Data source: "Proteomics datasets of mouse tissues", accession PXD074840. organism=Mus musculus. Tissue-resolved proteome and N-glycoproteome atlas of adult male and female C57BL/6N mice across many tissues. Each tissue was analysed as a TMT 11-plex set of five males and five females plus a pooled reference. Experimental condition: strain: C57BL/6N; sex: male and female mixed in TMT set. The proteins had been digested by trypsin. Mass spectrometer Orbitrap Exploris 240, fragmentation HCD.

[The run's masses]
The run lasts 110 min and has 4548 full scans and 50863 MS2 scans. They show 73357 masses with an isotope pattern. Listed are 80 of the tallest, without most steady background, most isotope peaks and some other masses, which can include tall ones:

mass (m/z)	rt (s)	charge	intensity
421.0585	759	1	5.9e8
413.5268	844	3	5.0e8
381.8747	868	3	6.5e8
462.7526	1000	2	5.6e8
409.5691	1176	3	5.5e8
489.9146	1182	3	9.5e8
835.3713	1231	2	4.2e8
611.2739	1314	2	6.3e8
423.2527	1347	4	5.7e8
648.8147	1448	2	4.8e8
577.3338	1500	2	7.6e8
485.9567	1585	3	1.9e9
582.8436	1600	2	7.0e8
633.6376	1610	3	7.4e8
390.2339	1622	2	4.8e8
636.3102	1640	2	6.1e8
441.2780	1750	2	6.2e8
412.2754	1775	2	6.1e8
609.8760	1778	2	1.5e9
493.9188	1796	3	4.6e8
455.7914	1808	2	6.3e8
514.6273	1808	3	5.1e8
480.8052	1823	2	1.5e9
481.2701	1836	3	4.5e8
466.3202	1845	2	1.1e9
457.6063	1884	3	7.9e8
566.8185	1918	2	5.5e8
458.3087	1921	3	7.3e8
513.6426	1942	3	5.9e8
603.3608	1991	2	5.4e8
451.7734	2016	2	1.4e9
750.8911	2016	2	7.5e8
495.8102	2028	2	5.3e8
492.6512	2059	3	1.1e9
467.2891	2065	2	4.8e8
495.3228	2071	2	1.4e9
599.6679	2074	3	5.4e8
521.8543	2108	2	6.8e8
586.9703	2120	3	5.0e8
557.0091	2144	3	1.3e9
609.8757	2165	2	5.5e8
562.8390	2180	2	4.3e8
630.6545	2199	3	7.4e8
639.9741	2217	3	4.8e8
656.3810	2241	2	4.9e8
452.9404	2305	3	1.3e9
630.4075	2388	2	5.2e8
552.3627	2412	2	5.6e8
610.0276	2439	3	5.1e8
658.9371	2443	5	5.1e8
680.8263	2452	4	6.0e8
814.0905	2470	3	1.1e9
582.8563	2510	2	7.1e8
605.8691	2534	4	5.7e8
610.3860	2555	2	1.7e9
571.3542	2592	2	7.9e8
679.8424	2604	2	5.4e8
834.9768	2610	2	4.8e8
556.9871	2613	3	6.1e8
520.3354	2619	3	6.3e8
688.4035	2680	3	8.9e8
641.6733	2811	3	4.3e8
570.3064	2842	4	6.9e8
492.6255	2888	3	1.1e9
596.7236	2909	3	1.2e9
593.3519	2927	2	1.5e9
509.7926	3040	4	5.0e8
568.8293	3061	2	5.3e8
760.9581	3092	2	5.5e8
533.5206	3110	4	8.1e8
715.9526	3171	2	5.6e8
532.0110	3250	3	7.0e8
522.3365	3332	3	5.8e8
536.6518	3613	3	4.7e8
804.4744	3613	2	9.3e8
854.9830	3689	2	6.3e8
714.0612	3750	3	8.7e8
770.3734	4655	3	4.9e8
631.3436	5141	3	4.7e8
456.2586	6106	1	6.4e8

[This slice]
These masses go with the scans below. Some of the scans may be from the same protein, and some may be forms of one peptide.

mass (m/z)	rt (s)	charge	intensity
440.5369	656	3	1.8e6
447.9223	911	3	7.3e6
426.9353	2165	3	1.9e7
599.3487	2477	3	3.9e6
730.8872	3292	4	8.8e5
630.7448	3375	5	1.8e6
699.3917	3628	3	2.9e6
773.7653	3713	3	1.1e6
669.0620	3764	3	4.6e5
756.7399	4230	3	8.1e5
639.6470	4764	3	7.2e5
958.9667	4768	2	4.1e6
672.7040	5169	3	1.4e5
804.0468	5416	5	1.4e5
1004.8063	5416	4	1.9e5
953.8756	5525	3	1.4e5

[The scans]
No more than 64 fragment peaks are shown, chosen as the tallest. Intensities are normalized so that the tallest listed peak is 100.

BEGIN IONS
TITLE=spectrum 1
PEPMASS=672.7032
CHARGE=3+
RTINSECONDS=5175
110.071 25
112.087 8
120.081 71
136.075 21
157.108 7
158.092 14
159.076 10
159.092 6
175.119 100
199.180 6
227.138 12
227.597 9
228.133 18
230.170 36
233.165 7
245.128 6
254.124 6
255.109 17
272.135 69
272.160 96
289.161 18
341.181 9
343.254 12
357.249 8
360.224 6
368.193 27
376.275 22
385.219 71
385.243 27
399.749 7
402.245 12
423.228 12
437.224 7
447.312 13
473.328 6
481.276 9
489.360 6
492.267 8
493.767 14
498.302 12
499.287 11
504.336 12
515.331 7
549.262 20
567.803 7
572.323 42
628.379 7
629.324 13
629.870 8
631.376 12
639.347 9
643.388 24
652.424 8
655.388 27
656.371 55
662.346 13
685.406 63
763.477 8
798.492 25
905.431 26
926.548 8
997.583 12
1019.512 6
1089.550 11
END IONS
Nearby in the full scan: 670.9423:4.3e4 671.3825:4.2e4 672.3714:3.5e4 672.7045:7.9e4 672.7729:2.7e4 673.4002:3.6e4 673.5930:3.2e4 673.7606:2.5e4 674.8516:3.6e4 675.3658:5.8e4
Annotated peaks: {"y1 +R": 175.119, "y5": 549.262, "y6 +I": 662.346, "y8 +NE": 905.431, "y10 +AL": 1089.550, "b1 +(+229.16)-L": 343.254, "b4 +GGD": 572.323, "b5 +L": 685.406, "b6 +L": 798.492, "b7 +Q": 926.548, "b8 +A": 997.583, "y1-H2O": 157.108, "y1-NH3": 158.092, "Imm-R-NH3": 112.087, "tag ion": 230.170}
Proposed peptide: (+229.16)-LGGDLLQALNEITESGR at M+1
Match probability: 0.99
Next best: none close
From: Integrin beta-2 (Itgb2, P11835)

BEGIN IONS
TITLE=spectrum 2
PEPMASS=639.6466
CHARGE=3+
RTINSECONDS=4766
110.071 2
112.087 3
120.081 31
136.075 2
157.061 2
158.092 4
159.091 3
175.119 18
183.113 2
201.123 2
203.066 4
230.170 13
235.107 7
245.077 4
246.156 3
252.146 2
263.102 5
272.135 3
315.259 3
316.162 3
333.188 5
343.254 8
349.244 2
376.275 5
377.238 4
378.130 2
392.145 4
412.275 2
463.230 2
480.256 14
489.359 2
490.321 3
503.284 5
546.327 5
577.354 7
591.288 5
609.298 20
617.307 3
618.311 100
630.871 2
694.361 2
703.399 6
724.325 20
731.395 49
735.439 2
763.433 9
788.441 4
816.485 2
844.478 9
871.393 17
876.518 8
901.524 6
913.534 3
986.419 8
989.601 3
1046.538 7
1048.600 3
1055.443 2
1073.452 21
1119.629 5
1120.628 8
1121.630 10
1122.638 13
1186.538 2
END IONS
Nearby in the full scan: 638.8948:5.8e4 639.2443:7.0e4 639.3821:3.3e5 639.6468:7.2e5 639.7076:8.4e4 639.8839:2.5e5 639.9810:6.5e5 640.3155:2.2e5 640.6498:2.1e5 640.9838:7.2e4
Annotated peaks: {"y1 +R": 175.119, "y2 +A": 246.156, "y3 +S": 333.188, "y4 +F": 480.256, "y5 +E": 609.298, "y6 +D": 724.325, "y7 +F": 871.393, "y8 +D": 986.419, "y9 +S": 1073.452, "y10 +L": 1186.538, "b1 +(+229.16)-I": 343.254, "b2 +C(+57.02)": 503.284, "b3 +D": 618.311, "b4 +L": 731.395, "b5 +L": 844.478, "b7 +SD": 1046.538, "y1-NH3": 158.092, "y3-NH3": 316.162, "y4-NH3": 463.230, "y5-H2O": 591.288, "y9-H2O": 1055.443, "a1": 315.259, "a4": 703.399, "a5": 816.485, "LS-H2O internal": 183.113, "LS internal": 201.123, "SD internal": 203.066, "FS internal": 235.107, "DE internal": 245.077, "DF internal": 263.102, "DFD internal": 378.130, "FDE internal": 392.145, "Imm-R-NH3": 112.087, "Imm-F": 120.081, "tag ion": 230.170}
Proposed peptide: (+229.16)-IC(+57.02)DLLSDFDEFSAR
Match probability: 0.99
Next best: none close
From: Adenylosuccinate synthetase isozyme 1 (Adss1, P28650)
Probable co-eluting peptide: (+229.16)-FLSWILNR (2+, m/z 639.38): b2 490.321, b3 577.354, b4 763.433, y6 788.441, b5 876.518, y7 901.524, b6 989.601

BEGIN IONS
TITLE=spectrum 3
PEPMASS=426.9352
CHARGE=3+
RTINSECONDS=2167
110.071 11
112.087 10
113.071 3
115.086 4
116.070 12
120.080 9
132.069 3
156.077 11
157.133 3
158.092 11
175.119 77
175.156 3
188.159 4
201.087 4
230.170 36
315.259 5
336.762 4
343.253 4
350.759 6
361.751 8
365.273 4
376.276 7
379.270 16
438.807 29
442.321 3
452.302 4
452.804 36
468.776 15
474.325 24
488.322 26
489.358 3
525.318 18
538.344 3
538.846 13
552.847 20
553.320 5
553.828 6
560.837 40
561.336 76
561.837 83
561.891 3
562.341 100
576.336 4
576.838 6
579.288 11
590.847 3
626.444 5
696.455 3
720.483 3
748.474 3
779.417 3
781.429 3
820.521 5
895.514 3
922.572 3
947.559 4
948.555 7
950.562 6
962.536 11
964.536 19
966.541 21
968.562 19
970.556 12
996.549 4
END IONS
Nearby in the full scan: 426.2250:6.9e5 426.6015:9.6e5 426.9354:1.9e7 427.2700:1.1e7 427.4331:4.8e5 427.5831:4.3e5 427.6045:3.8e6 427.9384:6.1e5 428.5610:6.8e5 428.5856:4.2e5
Annotated peaks: {"y1 +R": 175.119, "y5": 579.288, "y6²⁺ +K(+229.16)": 468.776, "b1 +(+229.16)-L": 343.253, "b2²⁺ +K(+229.16)": 350.759, "b3²⁺ +G": 379.270, "b4²⁺ +F": 452.804, "b5²⁺ +A": 488.322, "b6²⁺ +E": 552.847, "y1-NH3": 158.092, "a1": 315.259, "Imm-R-NH3": 112.087, "Imm-F": 120.080, "tag ion": 230.170}
Proposed peptide: (+229.16)-LK(+229.16)GFAER
Match probability: 0.99
Next best: none close
From: Adenylosuccinate synthetase isozyme 1 (Adss1, P28650) (or a close relative)

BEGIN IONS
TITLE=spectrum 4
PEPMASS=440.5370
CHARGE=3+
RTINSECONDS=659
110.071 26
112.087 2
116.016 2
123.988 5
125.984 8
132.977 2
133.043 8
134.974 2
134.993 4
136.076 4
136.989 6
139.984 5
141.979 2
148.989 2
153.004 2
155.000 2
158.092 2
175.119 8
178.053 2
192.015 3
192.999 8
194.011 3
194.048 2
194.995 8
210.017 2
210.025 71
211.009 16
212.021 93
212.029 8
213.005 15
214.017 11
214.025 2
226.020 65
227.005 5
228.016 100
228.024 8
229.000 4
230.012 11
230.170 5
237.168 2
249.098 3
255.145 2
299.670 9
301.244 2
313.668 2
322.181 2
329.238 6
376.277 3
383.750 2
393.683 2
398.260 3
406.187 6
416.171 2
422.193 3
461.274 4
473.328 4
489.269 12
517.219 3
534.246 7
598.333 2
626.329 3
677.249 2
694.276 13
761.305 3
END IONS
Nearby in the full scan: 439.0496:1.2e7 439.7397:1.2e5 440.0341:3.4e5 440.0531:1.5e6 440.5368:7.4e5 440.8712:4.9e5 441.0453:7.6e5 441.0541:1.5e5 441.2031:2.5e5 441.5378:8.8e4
Annotated peaks: {"y1 +R": 175.119, "y3 +C(+57.02)A": 406.187, "y4 +Q": 534.246, "y5 +C(+57.02)": 694.276, "y6²⁺ +H": 416.171, "b1 +(+229.16)-V": 329.238, "b2 +C(+57.02)": 489.269, "b3 +H": 626.329, "b3²⁺": 313.668, "b4²⁺ +C(+57.02)": 393.683, "y1-NH3": 158.092, "y4-NH3": 517.219, "y5-NH3": 677.249, "a1": 301.244, "a2": 461.274, "a3": 598.333, "Imm-H": 110.071, "Imm-R-NH3": 112.087, "Imm-C(cam)": 133.043, "tag ion": 230.170}
Proposed peptide: (+229.16)-VC(+57.02)HC(+57.02)QC(+57.02)AR
Match probability: 0.99
Next best: none close
From: Resistin (Retn, Q99P87)

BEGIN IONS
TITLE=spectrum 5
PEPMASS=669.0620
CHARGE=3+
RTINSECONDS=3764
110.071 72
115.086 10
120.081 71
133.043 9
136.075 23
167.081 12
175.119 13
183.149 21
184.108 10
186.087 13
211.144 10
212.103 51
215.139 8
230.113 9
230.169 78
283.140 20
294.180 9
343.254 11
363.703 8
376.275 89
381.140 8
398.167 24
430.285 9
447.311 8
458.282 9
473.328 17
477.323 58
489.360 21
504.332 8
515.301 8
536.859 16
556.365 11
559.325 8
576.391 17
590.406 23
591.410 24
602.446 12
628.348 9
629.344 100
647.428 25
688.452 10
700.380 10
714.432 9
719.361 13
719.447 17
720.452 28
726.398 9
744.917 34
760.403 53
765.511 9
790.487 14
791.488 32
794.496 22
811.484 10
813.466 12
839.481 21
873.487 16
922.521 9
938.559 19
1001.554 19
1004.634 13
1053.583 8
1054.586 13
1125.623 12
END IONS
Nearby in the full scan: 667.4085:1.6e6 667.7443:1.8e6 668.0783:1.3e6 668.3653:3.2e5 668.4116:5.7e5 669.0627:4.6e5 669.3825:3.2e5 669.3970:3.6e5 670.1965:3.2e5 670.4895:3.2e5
Annotated peaks: {"y1 +K(+229.16)": 376.275, "y2 +T": 477.323, "y3 +V": 576.391, "y4 +A": 647.428, "y5 +F": 794.496, "y7 +PI": 1004.634, "b1 +(+229.16)-L": 343.254, "b2 +S": 430.285, "b3 +E": 559.325, "b5 +SN": 760.403, "b6 +I": 873.487, "b7 +Q": 1001.554, "b4-H2O": 628.348, "Imm-F": 120.081, "tag ion": 230.169}
Proposed peptide: (+229.16)-LSESNIQPIFAVTK(+229.16)
Match probability: 0.99
Next best: none close
From: Integrin beta-2 (Itgb2, P11835)

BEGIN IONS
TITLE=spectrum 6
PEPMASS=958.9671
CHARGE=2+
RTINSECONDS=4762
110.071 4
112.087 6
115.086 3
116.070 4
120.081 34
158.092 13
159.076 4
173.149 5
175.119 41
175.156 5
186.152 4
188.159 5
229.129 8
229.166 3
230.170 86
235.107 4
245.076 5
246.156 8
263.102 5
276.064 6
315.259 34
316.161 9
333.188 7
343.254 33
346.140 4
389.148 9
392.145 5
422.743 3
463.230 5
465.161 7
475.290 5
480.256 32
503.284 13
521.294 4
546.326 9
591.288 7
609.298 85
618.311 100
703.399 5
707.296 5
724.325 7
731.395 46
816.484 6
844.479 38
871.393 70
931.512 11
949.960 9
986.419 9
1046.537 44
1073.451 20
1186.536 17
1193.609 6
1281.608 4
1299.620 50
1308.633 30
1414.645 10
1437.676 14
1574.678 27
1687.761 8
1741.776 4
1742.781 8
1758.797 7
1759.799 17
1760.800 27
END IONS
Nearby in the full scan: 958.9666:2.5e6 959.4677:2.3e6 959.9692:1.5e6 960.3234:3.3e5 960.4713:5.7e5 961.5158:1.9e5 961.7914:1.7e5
The same neutral mass as scan 2, at another charge and at about the same time. The peaks in common include that scan's y3, y4, y5, y6, y7, y8, y9 and y10.
Annotated peaks: {"y1 +R": 175.119, "y2 +A": 246.156, "y3 +S": 333.188, "y4 +F": 480.256, "y5 +E": 609.298, "y6 +D": 724.325, "y7 +F": 871.393, "y8 +D": 986.419, "y9 +S": 1073.451, "y10 +L": 1186.536, "y11 +L": 1299.620, "y12 +D": 1414.645, "y13 +C(+57.02)": 1574.678, "b1 +(+229.16)-I": 343.254, "b2 +C(+57.02)": 503.284, "b3 +D": 618.311, "b4 +L": 731.395, "b5 +L": 844.479, "b6 +S": 931.512, "b7 +D": 1046.537, "b8 +F": 1193.609, "b9 +D": 1308.633, "b10 +E": 1437.676, "y1-NH3": 158.092, "y2-NH3": 229.129, "y3-NH3": 316.161, "y4-NH3": 463.230, "y5-H2O": 591.288, "y6-NH3": 707.296, "y11-H2O": 1281.608, "a1": 315.259, "a2": 475.290, "a4": 703.399, "a5": 816.484, "precursor-H2O²⁺": 949.960, "SA internal": 159.076, "FS internal": 235.107, "DE internal": 245.076, "DF internal": 263.102, "C(+57.02)D internal": 276.064, "C(+57.02)DL internal": 389.148, "FDE internal": 392.145, "SDFD internal": 465.161, "Imm-R-NH3": 112.087, "Imm-F": 120.081, "tag ion": 230.170}
Proposed peptide: (+229.16)-IC(+57.02)DLLSDFDEFSAR
Match probability: 0.99
Next best: none close
From: Adenylosuccinate synthetase isozyme 1 (Adss1, P28650)

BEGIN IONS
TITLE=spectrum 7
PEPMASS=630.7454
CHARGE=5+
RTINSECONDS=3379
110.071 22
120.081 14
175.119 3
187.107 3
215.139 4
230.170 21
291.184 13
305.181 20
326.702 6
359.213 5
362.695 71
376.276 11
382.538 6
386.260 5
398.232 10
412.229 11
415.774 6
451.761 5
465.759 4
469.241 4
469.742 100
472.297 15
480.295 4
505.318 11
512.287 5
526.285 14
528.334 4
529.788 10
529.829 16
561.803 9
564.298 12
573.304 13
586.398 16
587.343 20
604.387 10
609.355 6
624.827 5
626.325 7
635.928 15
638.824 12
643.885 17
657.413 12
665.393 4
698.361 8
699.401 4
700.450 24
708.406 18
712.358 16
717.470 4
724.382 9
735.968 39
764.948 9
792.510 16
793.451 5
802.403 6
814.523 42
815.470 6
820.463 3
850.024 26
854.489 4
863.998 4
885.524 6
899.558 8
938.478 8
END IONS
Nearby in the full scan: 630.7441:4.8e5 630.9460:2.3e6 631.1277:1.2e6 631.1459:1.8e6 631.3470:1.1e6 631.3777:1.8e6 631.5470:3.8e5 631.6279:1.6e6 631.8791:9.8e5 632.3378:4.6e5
Annotated peaks: {"y1 +R": 175.119, "y5²⁺": 415.774, "y6²⁺ +E": 480.295, "y7²⁺ +V": 529.829, "y8²⁺ +D": 587.343, "y9²⁺ +I": 643.885, "y10²⁺ +E": 708.406, "y11²⁺ +L": 764.948, "y12²⁺ +T": 815.470, "y13²⁺ +P": 863.998, "b3 +(+229.16)-NLA": 528.334, "b4 +H": 665.393, "b5 +Q": 793.451, "b6²⁺ +H": 465.759, "b7²⁺ +Q": 529.788, "b8²⁺ +S": 573.304, "b8³⁺": 382.538, "b9²⁺ +M": 638.824, "b10²⁺ +F": 712.358, "y10-H2O²⁺": 699.401, "b8-H2O²⁺": 564.298, "b12-H2O²⁺": 802.403, "Imm-H": 110.071, "Imm-F": 120.081, "tag ion": 230.170}
Proposed peptide: (+229.16)-NLAHQHQSMFPTLEIDVEGQLK(+229.16)R
Match probability: 0.99
Next best: none close
From: Adenylosuccinate synthetase isozyme 1 (Adss1, P28650)
Probable co-eluting peptide: (+229.16)-ELHDVDLAEVK(+229.16)PLVEK(+229.16) (4+, m/z 631.13): y1 376.276, b2 472.297, y2 505.318, y3 604.387, b3 609.355, y4 717.470, b4 724.382, y5 814.523, b6 938.478

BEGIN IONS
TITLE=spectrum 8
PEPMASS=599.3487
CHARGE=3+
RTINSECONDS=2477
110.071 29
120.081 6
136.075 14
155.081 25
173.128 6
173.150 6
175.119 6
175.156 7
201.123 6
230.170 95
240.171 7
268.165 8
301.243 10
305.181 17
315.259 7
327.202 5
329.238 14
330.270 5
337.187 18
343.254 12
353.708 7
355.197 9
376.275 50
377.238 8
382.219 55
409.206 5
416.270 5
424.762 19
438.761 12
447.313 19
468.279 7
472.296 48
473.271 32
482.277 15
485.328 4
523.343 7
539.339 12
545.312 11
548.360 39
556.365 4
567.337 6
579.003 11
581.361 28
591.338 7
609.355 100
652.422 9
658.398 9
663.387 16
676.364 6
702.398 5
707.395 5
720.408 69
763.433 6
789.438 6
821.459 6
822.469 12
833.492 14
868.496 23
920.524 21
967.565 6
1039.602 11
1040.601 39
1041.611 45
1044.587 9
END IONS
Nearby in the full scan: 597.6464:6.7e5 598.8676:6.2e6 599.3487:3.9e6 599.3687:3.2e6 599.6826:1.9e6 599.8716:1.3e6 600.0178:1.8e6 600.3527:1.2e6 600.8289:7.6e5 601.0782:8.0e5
Annotated peaks: {"y1 +K(+229.16)": 376.275, "y2 +A": 447.313, "y3 +T": 548.360, "y4 +D": 663.387, "y5 +G": 720.408, "y6 +I": 833.492, "y7 +S": 920.524, "b1 +(+229.16)-I": 343.254, "b2 +E": 472.296, "b3 +H": 609.355, "b3²⁺": 305.181, "b4²⁺ +P": 353.708, "b5 +G": 763.433, "b5²⁺": 382.219, "b6²⁺ +L": 438.761, "b7²⁺ +S": 482.277, "y5-H2O": 702.398, "b7-H2O²⁺": 473.271, "a1": 315.259, "a3": 581.361, "PG internal": 155.081, "LS-CO internal": 173.128, "LS internal": 201.123, "PGL internal": 268.165, "PGLS internal": 355.197, "PGLSI internal": 468.279, "Imm-H": 110.071, "tag ion": 230.170}
Proposed peptide: (+229.16)-IEHPGLSIGDTAK(+229.16)
Match probability: 0.99
Next best: none close
From: High mobility group protein B2 (Hmgb2, P30681)

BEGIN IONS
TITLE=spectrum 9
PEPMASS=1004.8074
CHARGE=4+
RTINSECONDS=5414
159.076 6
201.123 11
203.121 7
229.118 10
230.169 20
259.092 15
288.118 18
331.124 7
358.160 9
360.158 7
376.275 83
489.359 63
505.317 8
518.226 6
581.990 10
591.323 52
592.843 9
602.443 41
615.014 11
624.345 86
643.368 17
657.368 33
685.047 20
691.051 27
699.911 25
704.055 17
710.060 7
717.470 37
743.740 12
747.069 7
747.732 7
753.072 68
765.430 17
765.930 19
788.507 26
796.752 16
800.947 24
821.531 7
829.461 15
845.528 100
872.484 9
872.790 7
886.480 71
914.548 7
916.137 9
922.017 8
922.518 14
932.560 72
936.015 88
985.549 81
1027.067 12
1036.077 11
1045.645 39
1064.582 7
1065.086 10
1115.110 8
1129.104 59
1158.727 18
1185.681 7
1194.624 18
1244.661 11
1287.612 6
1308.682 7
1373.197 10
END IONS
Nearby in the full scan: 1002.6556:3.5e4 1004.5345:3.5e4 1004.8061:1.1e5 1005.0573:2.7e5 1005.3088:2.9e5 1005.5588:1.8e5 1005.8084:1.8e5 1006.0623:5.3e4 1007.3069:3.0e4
Annotated peaks: {"y1 +K(+229.16)": 376.275, "y2 +I": 489.359, "y3 +I": 602.443, "y4 +D": 717.470, "y5 +A": 788.507, "y6 +G": 845.528, "y7 +S": 932.560, "y8 +L": 1045.645, "y9 +I": 1158.727, "b3 +(+229.16)-SK(+229.16)F": 821.531, "b6²⁺ +PEH": 592.843, "b7²⁺ +T": 643.368, "b8²⁺ +I": 699.911, "b9²⁺ +M": 765.430, "b10²⁺ +A": 800.947, "b11²⁺ +G": 829.461, "b12²⁺ +N": 886.480, "b12³⁺": 591.323, "b13²⁺ +V": 936.015, "b13³⁺": 624.345, "b14²⁺ +V": 985.549, "b14³⁺": 657.368, "b15²⁺ +T": 1036.077, "b15³⁺": 691.051, "b16²⁺ +G": 1064.582, "b16³⁺": 710.060, "b17²⁺ +E": 1129.104, "b17³⁺": 753.072, "b18²⁺ +M": 1194.624, "b18³⁺": 796.752, "b20²⁺ +VE": 1308.682, "b20³⁺": 872.790, "b21²⁺ +E": 1373.197, "y7-H2O": 914.548, "y18-NH3²⁺": 1065.086, "b15-H2O²⁺": 1027.067, "TG internal": 159.076, "VT internal": 201.123, "VE internal": 229.118, "EE internal": 259.092, "TGE internal": 288.118, "SGAD internal": 331.124, "VEE internal": 358.160, "EMV internal": 360.158, "tag ion": 230.169, "b9²⁺+i": 765.930}
Proposed peptide: (+229.16)-SK(+229.16)FPEHTIMAGNVVTGEMVEELILSGADIIK(+229.16)
Match probability: 0.99
Next best: none close
From: GMP reductase 1 (Gmpr, Q9DCZ1)

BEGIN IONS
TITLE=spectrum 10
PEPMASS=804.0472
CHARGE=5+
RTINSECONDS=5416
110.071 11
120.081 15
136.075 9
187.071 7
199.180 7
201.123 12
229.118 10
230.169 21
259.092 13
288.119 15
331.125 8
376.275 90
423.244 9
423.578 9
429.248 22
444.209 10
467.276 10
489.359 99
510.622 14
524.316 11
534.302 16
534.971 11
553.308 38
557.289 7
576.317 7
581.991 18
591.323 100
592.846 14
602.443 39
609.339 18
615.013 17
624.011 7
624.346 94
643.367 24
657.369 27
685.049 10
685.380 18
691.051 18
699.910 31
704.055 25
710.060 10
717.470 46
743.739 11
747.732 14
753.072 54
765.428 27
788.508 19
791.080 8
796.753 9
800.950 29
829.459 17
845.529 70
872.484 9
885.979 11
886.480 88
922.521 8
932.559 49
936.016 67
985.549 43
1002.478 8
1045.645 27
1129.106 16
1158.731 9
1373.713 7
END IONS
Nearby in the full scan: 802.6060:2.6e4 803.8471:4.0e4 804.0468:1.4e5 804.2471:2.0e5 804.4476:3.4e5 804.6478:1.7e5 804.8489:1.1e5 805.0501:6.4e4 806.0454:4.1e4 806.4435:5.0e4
Same neutral mass as scan 9, in a different charge state and at about the same time. The peaks in common include scan 9's y2, y3, y4, y5, y6, y7, y8 and y9.
Annotated peaks: {"y1 +K(+229.16)": 376.275, "y2 +I": 489.359, "y3 +I": 602.443, "y4 +D": 717.470, "y5 +A": 788.508, "y6 +G": 845.529, "y7 +S": 932.559, "y8 +L": 1045.645, "y9 +I": 1158.731, "b5²⁺": 524.316, "b6²⁺ +H": 592.846, "b7²⁺ +T": 643.367, "b7³⁺": 429.248, "b8²⁺ +I": 699.910, "b9²⁺ +M": 765.428, "b9³⁺": 510.622, "b10²⁺ +A": 800.950, "b10³⁺": 534.302, "b11²⁺ +G": 829.459, "b11³⁺": 553.308, "b12²⁺ +N": 886.480, "b12³⁺": 591.323, "b13²⁺ +V": 936.016, "b13³⁺": 624.346, "b14²⁺ +V": 985.549, "b14³⁺": 657.369, "b15³⁺ +T": 691.051, "b16³⁺ +G": 710.060, "b17²⁺ +E": 1129.106, "b17³⁺": 753.072, "b18³⁺ +M": 796.753, "GE internal": 187.071, "VT internal": 201.123, "VE internal": 229.118, "EE internal": 259.092, "TGE internal": 288.119, "SGAD internal": 331.125, "Imm-H": 110.071, "Imm-F": 120.081, "tag ion": 230.169}
Proposed peptide: (+229.16)-SK(+229.16)FPEHTIMAGNVVTGEMVEELILSGADIIK(+229.16)
Match probability: 0.99
Next best: none close
From: GMP reductase 1 (Gmpr, Q9DCZ1)

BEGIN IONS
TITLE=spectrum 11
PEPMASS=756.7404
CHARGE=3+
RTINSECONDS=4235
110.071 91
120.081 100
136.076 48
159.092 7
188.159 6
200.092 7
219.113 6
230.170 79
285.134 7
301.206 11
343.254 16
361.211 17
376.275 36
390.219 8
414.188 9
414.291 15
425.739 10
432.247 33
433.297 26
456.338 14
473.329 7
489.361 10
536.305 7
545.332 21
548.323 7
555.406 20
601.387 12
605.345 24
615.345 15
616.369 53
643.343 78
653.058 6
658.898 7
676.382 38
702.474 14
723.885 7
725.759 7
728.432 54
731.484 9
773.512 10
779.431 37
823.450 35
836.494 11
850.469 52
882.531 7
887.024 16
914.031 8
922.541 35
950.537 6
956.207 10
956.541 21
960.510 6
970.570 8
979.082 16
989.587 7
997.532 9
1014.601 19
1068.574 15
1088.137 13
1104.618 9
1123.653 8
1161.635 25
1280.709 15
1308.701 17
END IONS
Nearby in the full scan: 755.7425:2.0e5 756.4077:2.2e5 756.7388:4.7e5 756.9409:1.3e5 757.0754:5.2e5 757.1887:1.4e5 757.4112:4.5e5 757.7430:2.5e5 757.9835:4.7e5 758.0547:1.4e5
Annotated peaks: {"y1 +K(+229.16)": 376.275, "y2 +G": 433.297, "y3 +D": 548.323, "y4 +G": 605.345, "y5 +A": 676.382, "y6 +F": 823.450, "y7 +H": 960.510, "b1 +(+229.16)-L": 343.254, "b2 +L": 456.338, "b3 +V": 555.406, "b4 +F": 702.474, "b5 +A": 773.512, "b7 +TD": 989.587, "b8 +D": 1104.618, "b9 +G": 1161.635, "b10 +F": 1308.701, "a10": 1280.709, "Imm-H": 110.071, "Imm-F": 120.081, "tag ion": 230.170}
Proposed peptide: (+229.16)-LLVFATDDGFHFAGDGK(+229.16)
Match probability: 0.99
Next best: none close
From: Integrin beta-2 (Itgb2, P11835)

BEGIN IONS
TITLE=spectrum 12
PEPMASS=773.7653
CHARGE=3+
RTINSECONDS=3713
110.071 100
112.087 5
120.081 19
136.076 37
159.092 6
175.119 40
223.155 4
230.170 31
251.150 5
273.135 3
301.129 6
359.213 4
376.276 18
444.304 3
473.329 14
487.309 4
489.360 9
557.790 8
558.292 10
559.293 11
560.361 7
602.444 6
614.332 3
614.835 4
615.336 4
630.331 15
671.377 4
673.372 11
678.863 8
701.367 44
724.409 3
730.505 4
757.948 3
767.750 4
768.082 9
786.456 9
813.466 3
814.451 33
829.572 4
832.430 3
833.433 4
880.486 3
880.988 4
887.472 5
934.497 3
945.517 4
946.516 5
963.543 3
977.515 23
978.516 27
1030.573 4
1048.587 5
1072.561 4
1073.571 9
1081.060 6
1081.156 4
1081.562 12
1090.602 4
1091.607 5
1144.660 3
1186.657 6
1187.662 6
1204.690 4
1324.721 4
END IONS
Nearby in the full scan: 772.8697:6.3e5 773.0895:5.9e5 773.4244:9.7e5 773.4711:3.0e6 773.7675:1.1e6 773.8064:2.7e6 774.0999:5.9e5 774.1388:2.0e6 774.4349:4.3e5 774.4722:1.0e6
Annotated peaks: {"y1 +K(+229.16)": 376.276, "y2 +I": 489.360, "y3 +L": 602.444, "y4 +Q": 730.505, "y5 +V": 829.572, "b3 +(+229.16)-SAV": 487.309, "b5 +GE": 673.372, "b6 +L": 786.456, "precursor-NH3³⁺": 768.082, "tag ion": 230.170}
Proposed peptide: (+229.16)-SAVGELSDDSSNVVQLIK(+229.16)
Match probability: 0.90
Next best: none close
From: Integrin beta-2 (Itgb2, P11835)
Probable co-eluting peptide: (+229.16)-EAEAAIYHLQLFEELRR (3+, m/z 773.09): y1 175.119, y3 444.304, b3 559.293, b4 630.331, b5 701.367, b6 814.451, b7 977.515, y8 1090.602

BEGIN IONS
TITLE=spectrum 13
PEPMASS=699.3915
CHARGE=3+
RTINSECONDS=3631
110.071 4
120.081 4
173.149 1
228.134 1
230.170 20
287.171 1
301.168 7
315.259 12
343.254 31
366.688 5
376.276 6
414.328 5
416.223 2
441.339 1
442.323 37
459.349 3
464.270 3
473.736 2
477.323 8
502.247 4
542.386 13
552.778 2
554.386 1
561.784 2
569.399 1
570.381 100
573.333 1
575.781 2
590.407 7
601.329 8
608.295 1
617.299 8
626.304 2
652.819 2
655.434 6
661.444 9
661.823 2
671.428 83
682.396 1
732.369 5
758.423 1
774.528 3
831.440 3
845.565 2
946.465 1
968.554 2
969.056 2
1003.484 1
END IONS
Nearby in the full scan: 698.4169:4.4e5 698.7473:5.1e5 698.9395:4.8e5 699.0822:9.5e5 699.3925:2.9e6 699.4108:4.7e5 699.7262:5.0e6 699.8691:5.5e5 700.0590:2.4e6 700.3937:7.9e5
Annotated peaks: {"y1 +K(+229.16)": 376.276, "y2 +T": 477.323, "y3 +L": 590.407, "y4 +A": 661.444, "y5 +L": 774.528, "y6 +A": 845.565, "b2 +(+229.16)-YA": 464.270, "b3 +H": 601.329, "b3²⁺": 301.168, "b4 +M": 732.369, "b4²⁺": 366.688, "b5 +V": 831.440, "b5²⁺": 416.223, "b6 +N(+0.98)": 946.465, "b6²⁺": 473.736, "b7 +G": 1003.484, "b7²⁺": 502.247, "b8²⁺ +F": 575.781, "b9²⁺ +T": 626.304, "b10²⁺ +A": 661.823, "b9-H2O²⁺": 617.299, "b10-H2O²⁺": 652.819, "a3": 573.333, "Imm-H": 110.071, "Imm-F": 120.081, "tag ion": 230.170}
Proposed peptide: (+229.16)-YAHMVN(+0.98)GFTALALTK(+229.16)
Match probability: 0.99
Next best: none close
From: Adenylosuccinate synthetase isozyme 1 (Adss1, P28650)

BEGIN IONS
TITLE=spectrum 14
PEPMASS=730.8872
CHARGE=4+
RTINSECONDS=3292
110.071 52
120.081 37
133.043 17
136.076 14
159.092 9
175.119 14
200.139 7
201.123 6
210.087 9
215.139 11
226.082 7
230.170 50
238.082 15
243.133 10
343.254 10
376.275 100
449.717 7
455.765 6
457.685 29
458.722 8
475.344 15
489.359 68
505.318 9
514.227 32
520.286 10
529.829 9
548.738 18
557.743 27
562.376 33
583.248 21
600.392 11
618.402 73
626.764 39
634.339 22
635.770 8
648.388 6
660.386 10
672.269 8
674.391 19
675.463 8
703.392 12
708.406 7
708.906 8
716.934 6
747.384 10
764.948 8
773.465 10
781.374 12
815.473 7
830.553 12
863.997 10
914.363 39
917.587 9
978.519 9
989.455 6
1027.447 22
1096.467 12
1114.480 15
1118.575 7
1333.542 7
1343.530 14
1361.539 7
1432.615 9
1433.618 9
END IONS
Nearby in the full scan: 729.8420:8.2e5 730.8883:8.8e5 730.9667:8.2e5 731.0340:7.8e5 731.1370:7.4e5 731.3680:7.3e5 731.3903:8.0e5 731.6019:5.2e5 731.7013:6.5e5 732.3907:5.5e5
Relative to scan 7, this peptide measures about 229.17 Da lighter. The peaks in common include that scan's y1, y7²⁺, y10²⁺, y11²⁺, y12²⁺ and y13²⁺. Shifted by that mass, divided by the ion's charge: that scan's b8²⁺ to 458.722.
Annotated peaks: {"y1 +R": 175.119, "y7²⁺": 529.829, "y10²⁺ +EID": 708.406, "y11²⁺ +L": 764.948, "y12²⁺ +T": 815.473, "y13²⁺ +P": 863.997, "b8²⁺": 458.722, "b8-H2O²⁺": 449.717, "a2": 200.139, "Imm-H": 110.071, "Imm-F": 120.081, "tag ion": 230.170, "y10²⁺+i": 708.906}
Proposed peptide: NLAHQHQSMFPTLEIDVEGQLK(+229.16)R
Match probability: 0.90
Next best: none close
From: Adenylosuccinate synthetase isozyme 1 (Adss1, P28650)

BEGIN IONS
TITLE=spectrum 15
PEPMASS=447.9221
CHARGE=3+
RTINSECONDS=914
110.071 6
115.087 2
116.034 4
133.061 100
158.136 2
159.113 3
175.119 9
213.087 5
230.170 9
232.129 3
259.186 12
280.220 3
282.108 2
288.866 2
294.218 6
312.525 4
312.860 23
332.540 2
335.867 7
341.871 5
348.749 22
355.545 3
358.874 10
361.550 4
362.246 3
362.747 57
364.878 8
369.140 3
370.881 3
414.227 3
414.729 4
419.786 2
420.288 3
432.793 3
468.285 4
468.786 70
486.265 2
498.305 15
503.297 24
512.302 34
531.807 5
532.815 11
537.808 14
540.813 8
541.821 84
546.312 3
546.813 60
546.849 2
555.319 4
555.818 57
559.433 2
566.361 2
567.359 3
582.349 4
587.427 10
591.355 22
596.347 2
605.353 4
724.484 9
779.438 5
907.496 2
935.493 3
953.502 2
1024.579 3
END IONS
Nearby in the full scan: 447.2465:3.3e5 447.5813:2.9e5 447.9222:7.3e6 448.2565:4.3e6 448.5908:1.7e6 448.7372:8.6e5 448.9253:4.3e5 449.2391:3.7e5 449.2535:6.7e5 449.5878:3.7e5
Annotated peaks: {"y1 +N": 133.061, "y2 +V": 232.129, "b1 +(+229.16)-K(+229.16)": 587.427, "b1²⁺": 294.218, "b2 +H": 724.484, "b2²⁺": 362.747, "b4²⁺ +PD": 468.786, "b5²⁺ +S": 512.302, "b6²⁺ +S": 555.818, "b7²⁺ +V": 605.353, "y1-NH3": 116.034, "b5-H2O²⁺": 503.297, "b6-H2O²⁺": 546.813, "b7-H2O²⁺": 596.347, "a1": 559.433, "PD internal": 213.087, "Imm-H": 110.071, "tag ion": 230.170}
Proposed peptide: (+229.16)-K(+229.16)HPDSSVN
Match probability: 0.98
Next best: none close
From: High mobility group protein B2 (Hmgb2, P30681)

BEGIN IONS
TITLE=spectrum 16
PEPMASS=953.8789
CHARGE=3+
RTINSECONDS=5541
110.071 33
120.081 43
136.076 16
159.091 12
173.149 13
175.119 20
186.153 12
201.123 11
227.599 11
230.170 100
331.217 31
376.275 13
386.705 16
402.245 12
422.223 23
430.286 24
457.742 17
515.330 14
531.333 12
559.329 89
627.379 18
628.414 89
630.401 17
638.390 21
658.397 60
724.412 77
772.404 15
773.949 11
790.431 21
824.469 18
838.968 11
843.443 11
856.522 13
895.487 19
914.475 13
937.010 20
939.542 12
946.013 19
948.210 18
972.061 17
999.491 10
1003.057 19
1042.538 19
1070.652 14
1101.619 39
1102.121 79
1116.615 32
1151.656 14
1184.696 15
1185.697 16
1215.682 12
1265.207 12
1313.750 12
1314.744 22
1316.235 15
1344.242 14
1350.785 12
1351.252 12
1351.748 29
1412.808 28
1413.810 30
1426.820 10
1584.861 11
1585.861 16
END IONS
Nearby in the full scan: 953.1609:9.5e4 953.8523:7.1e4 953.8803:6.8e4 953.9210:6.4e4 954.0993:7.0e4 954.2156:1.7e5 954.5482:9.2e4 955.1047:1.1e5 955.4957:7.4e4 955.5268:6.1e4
Annotated peaks: {"y1 +R": 175.119, "y4 +GGL": 402.245, "y5 +L": 515.330, "y6 +I": 628.414, "y8 +LD": 856.522, "y10 +TI": 1070.652, "y11 +N": 1184.696, "y12 +E": 1313.750, "y13 +V": 1412.808, "y15 +GD": 1584.861, "y18²⁺ +PYK(+229.16)": 1101.619, "y20²⁺ +EV": 1215.682, "y21²⁺ +V": 1265.207, "b1 +(+229.16)-T": 331.217, "b2 +V": 430.286, "b3 +E": 559.329, "b4 +V": 658.397, "b7²⁺ +PYK(+229.16)": 638.390, "b9²⁺ +GD": 724.412, "b10²⁺ +V": 773.949, "b12²⁺ +EN": 895.487, "b13²⁺ +T": 946.013, "b16²⁺ +ILD": 1116.615, "b13-H2O²⁺": 937.010, "a3": 531.333, "a4": 630.401, "precursor-NH3³⁺": 948.210, "PYK(+229.16)GD internal": 790.431, "Imm-Y": 136.076, "tag ion": 230.170, "y18²⁺+i": 1102.121, "y11+i": 1185.697, "y13+i": 1413.810, "y15+i": 1585.861}
Proposed peptide: (+229.16)-TVEVPYK(+229.16)GDVENTILDILGGLR
Match probability: 0.99
Next best: none close
From: GMP reductase 1 (Gmpr, Q9DCZ1)

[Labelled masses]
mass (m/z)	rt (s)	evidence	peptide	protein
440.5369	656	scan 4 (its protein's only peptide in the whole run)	(+229.16)-VC(+57.02)HC(+57.02)QC(+57.02)AR	Retn (rests on one peptide)
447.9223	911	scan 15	(+229.16)-K(+229.16)HPDSSVN	Hmgb2
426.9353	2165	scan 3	(+229.16)-LK(+229.16)GFAER	Adss1 (or a close relative)
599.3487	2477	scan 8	(+229.16)-IEHPGLSIGDTAK(+229.16)	Hmgb2
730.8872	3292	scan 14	NLAHQHQSMFPTLEIDVEGQLK(+229.16)R	Adss1
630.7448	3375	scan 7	(+229.16)-NLAHQHQSMFPTLEIDVEGQLK(+229.16)R	Adss1
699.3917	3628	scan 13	(+229.16)-YAHMVN(+0.98)GFTALALTK(+229.16)	Adss1
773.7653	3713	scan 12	(+229.16)-SAVGELSDDSSNVVQLIK(+229.16)	Itgb2
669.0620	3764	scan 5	(+229.16)-LSESNIQPIFAVTK(+229.16)	Itgb2
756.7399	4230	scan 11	(+229.16)-LLVFATDDGFHFAGDGK(+229.16)	Itgb2
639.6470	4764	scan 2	(+229.16)-IC(+57.02)DLLSDFDEFSAR	Adss1
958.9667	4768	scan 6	(+229.16)-IC(+57.02)DLLSDFDEFSAR	Adss1
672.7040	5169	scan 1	(+229.16)-LGGDLLQALNEITESGR at M+1	Itgb2
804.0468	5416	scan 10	(+229.16)-SK(+229.16)FPEHTIMAGNVVTGEMVEELILSGADIIK(+229.16)	Gmpr
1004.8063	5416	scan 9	(+229.16)-SK(+229.16)FPEHTIMAGNVVTGEMVEELILSGADIIK(+229.16)	Gmpr
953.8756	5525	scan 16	(+229.16)-TVEVPYK(+229.16)GDVENTILDILGGLR	Gmpr

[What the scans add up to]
- Scans 1, 5, 11 and 12: 4 peptides of Integrin beta-2 (Itgb2, P11835). These scans cover residues 150-166, 259-275, 312-325 and 341-358 of its 771 residues.
- Scans 2, 3, 6, 7, 13 and 14: 4 peptides of Adenylosuccinate synthetase isozyme 1 (Adss1, P28650). These scans cover residues 182-195, 198-227 and 349-363 of its 457 residues. 1 of the peptides could also come from a close relative.
- Scans 8 and 15: 2 peptides of High mobility group protein B2 (Hmgb2, P30681). These scans cover residues 30-37 and 115-127 of its 210 residues.
- Scans 9, 10 and 16: 2 peptides of GMP reductase 1 (Gmpr, Q9DCZ1). These scans cover residues 147-177 and 292-313 of its 345 residues.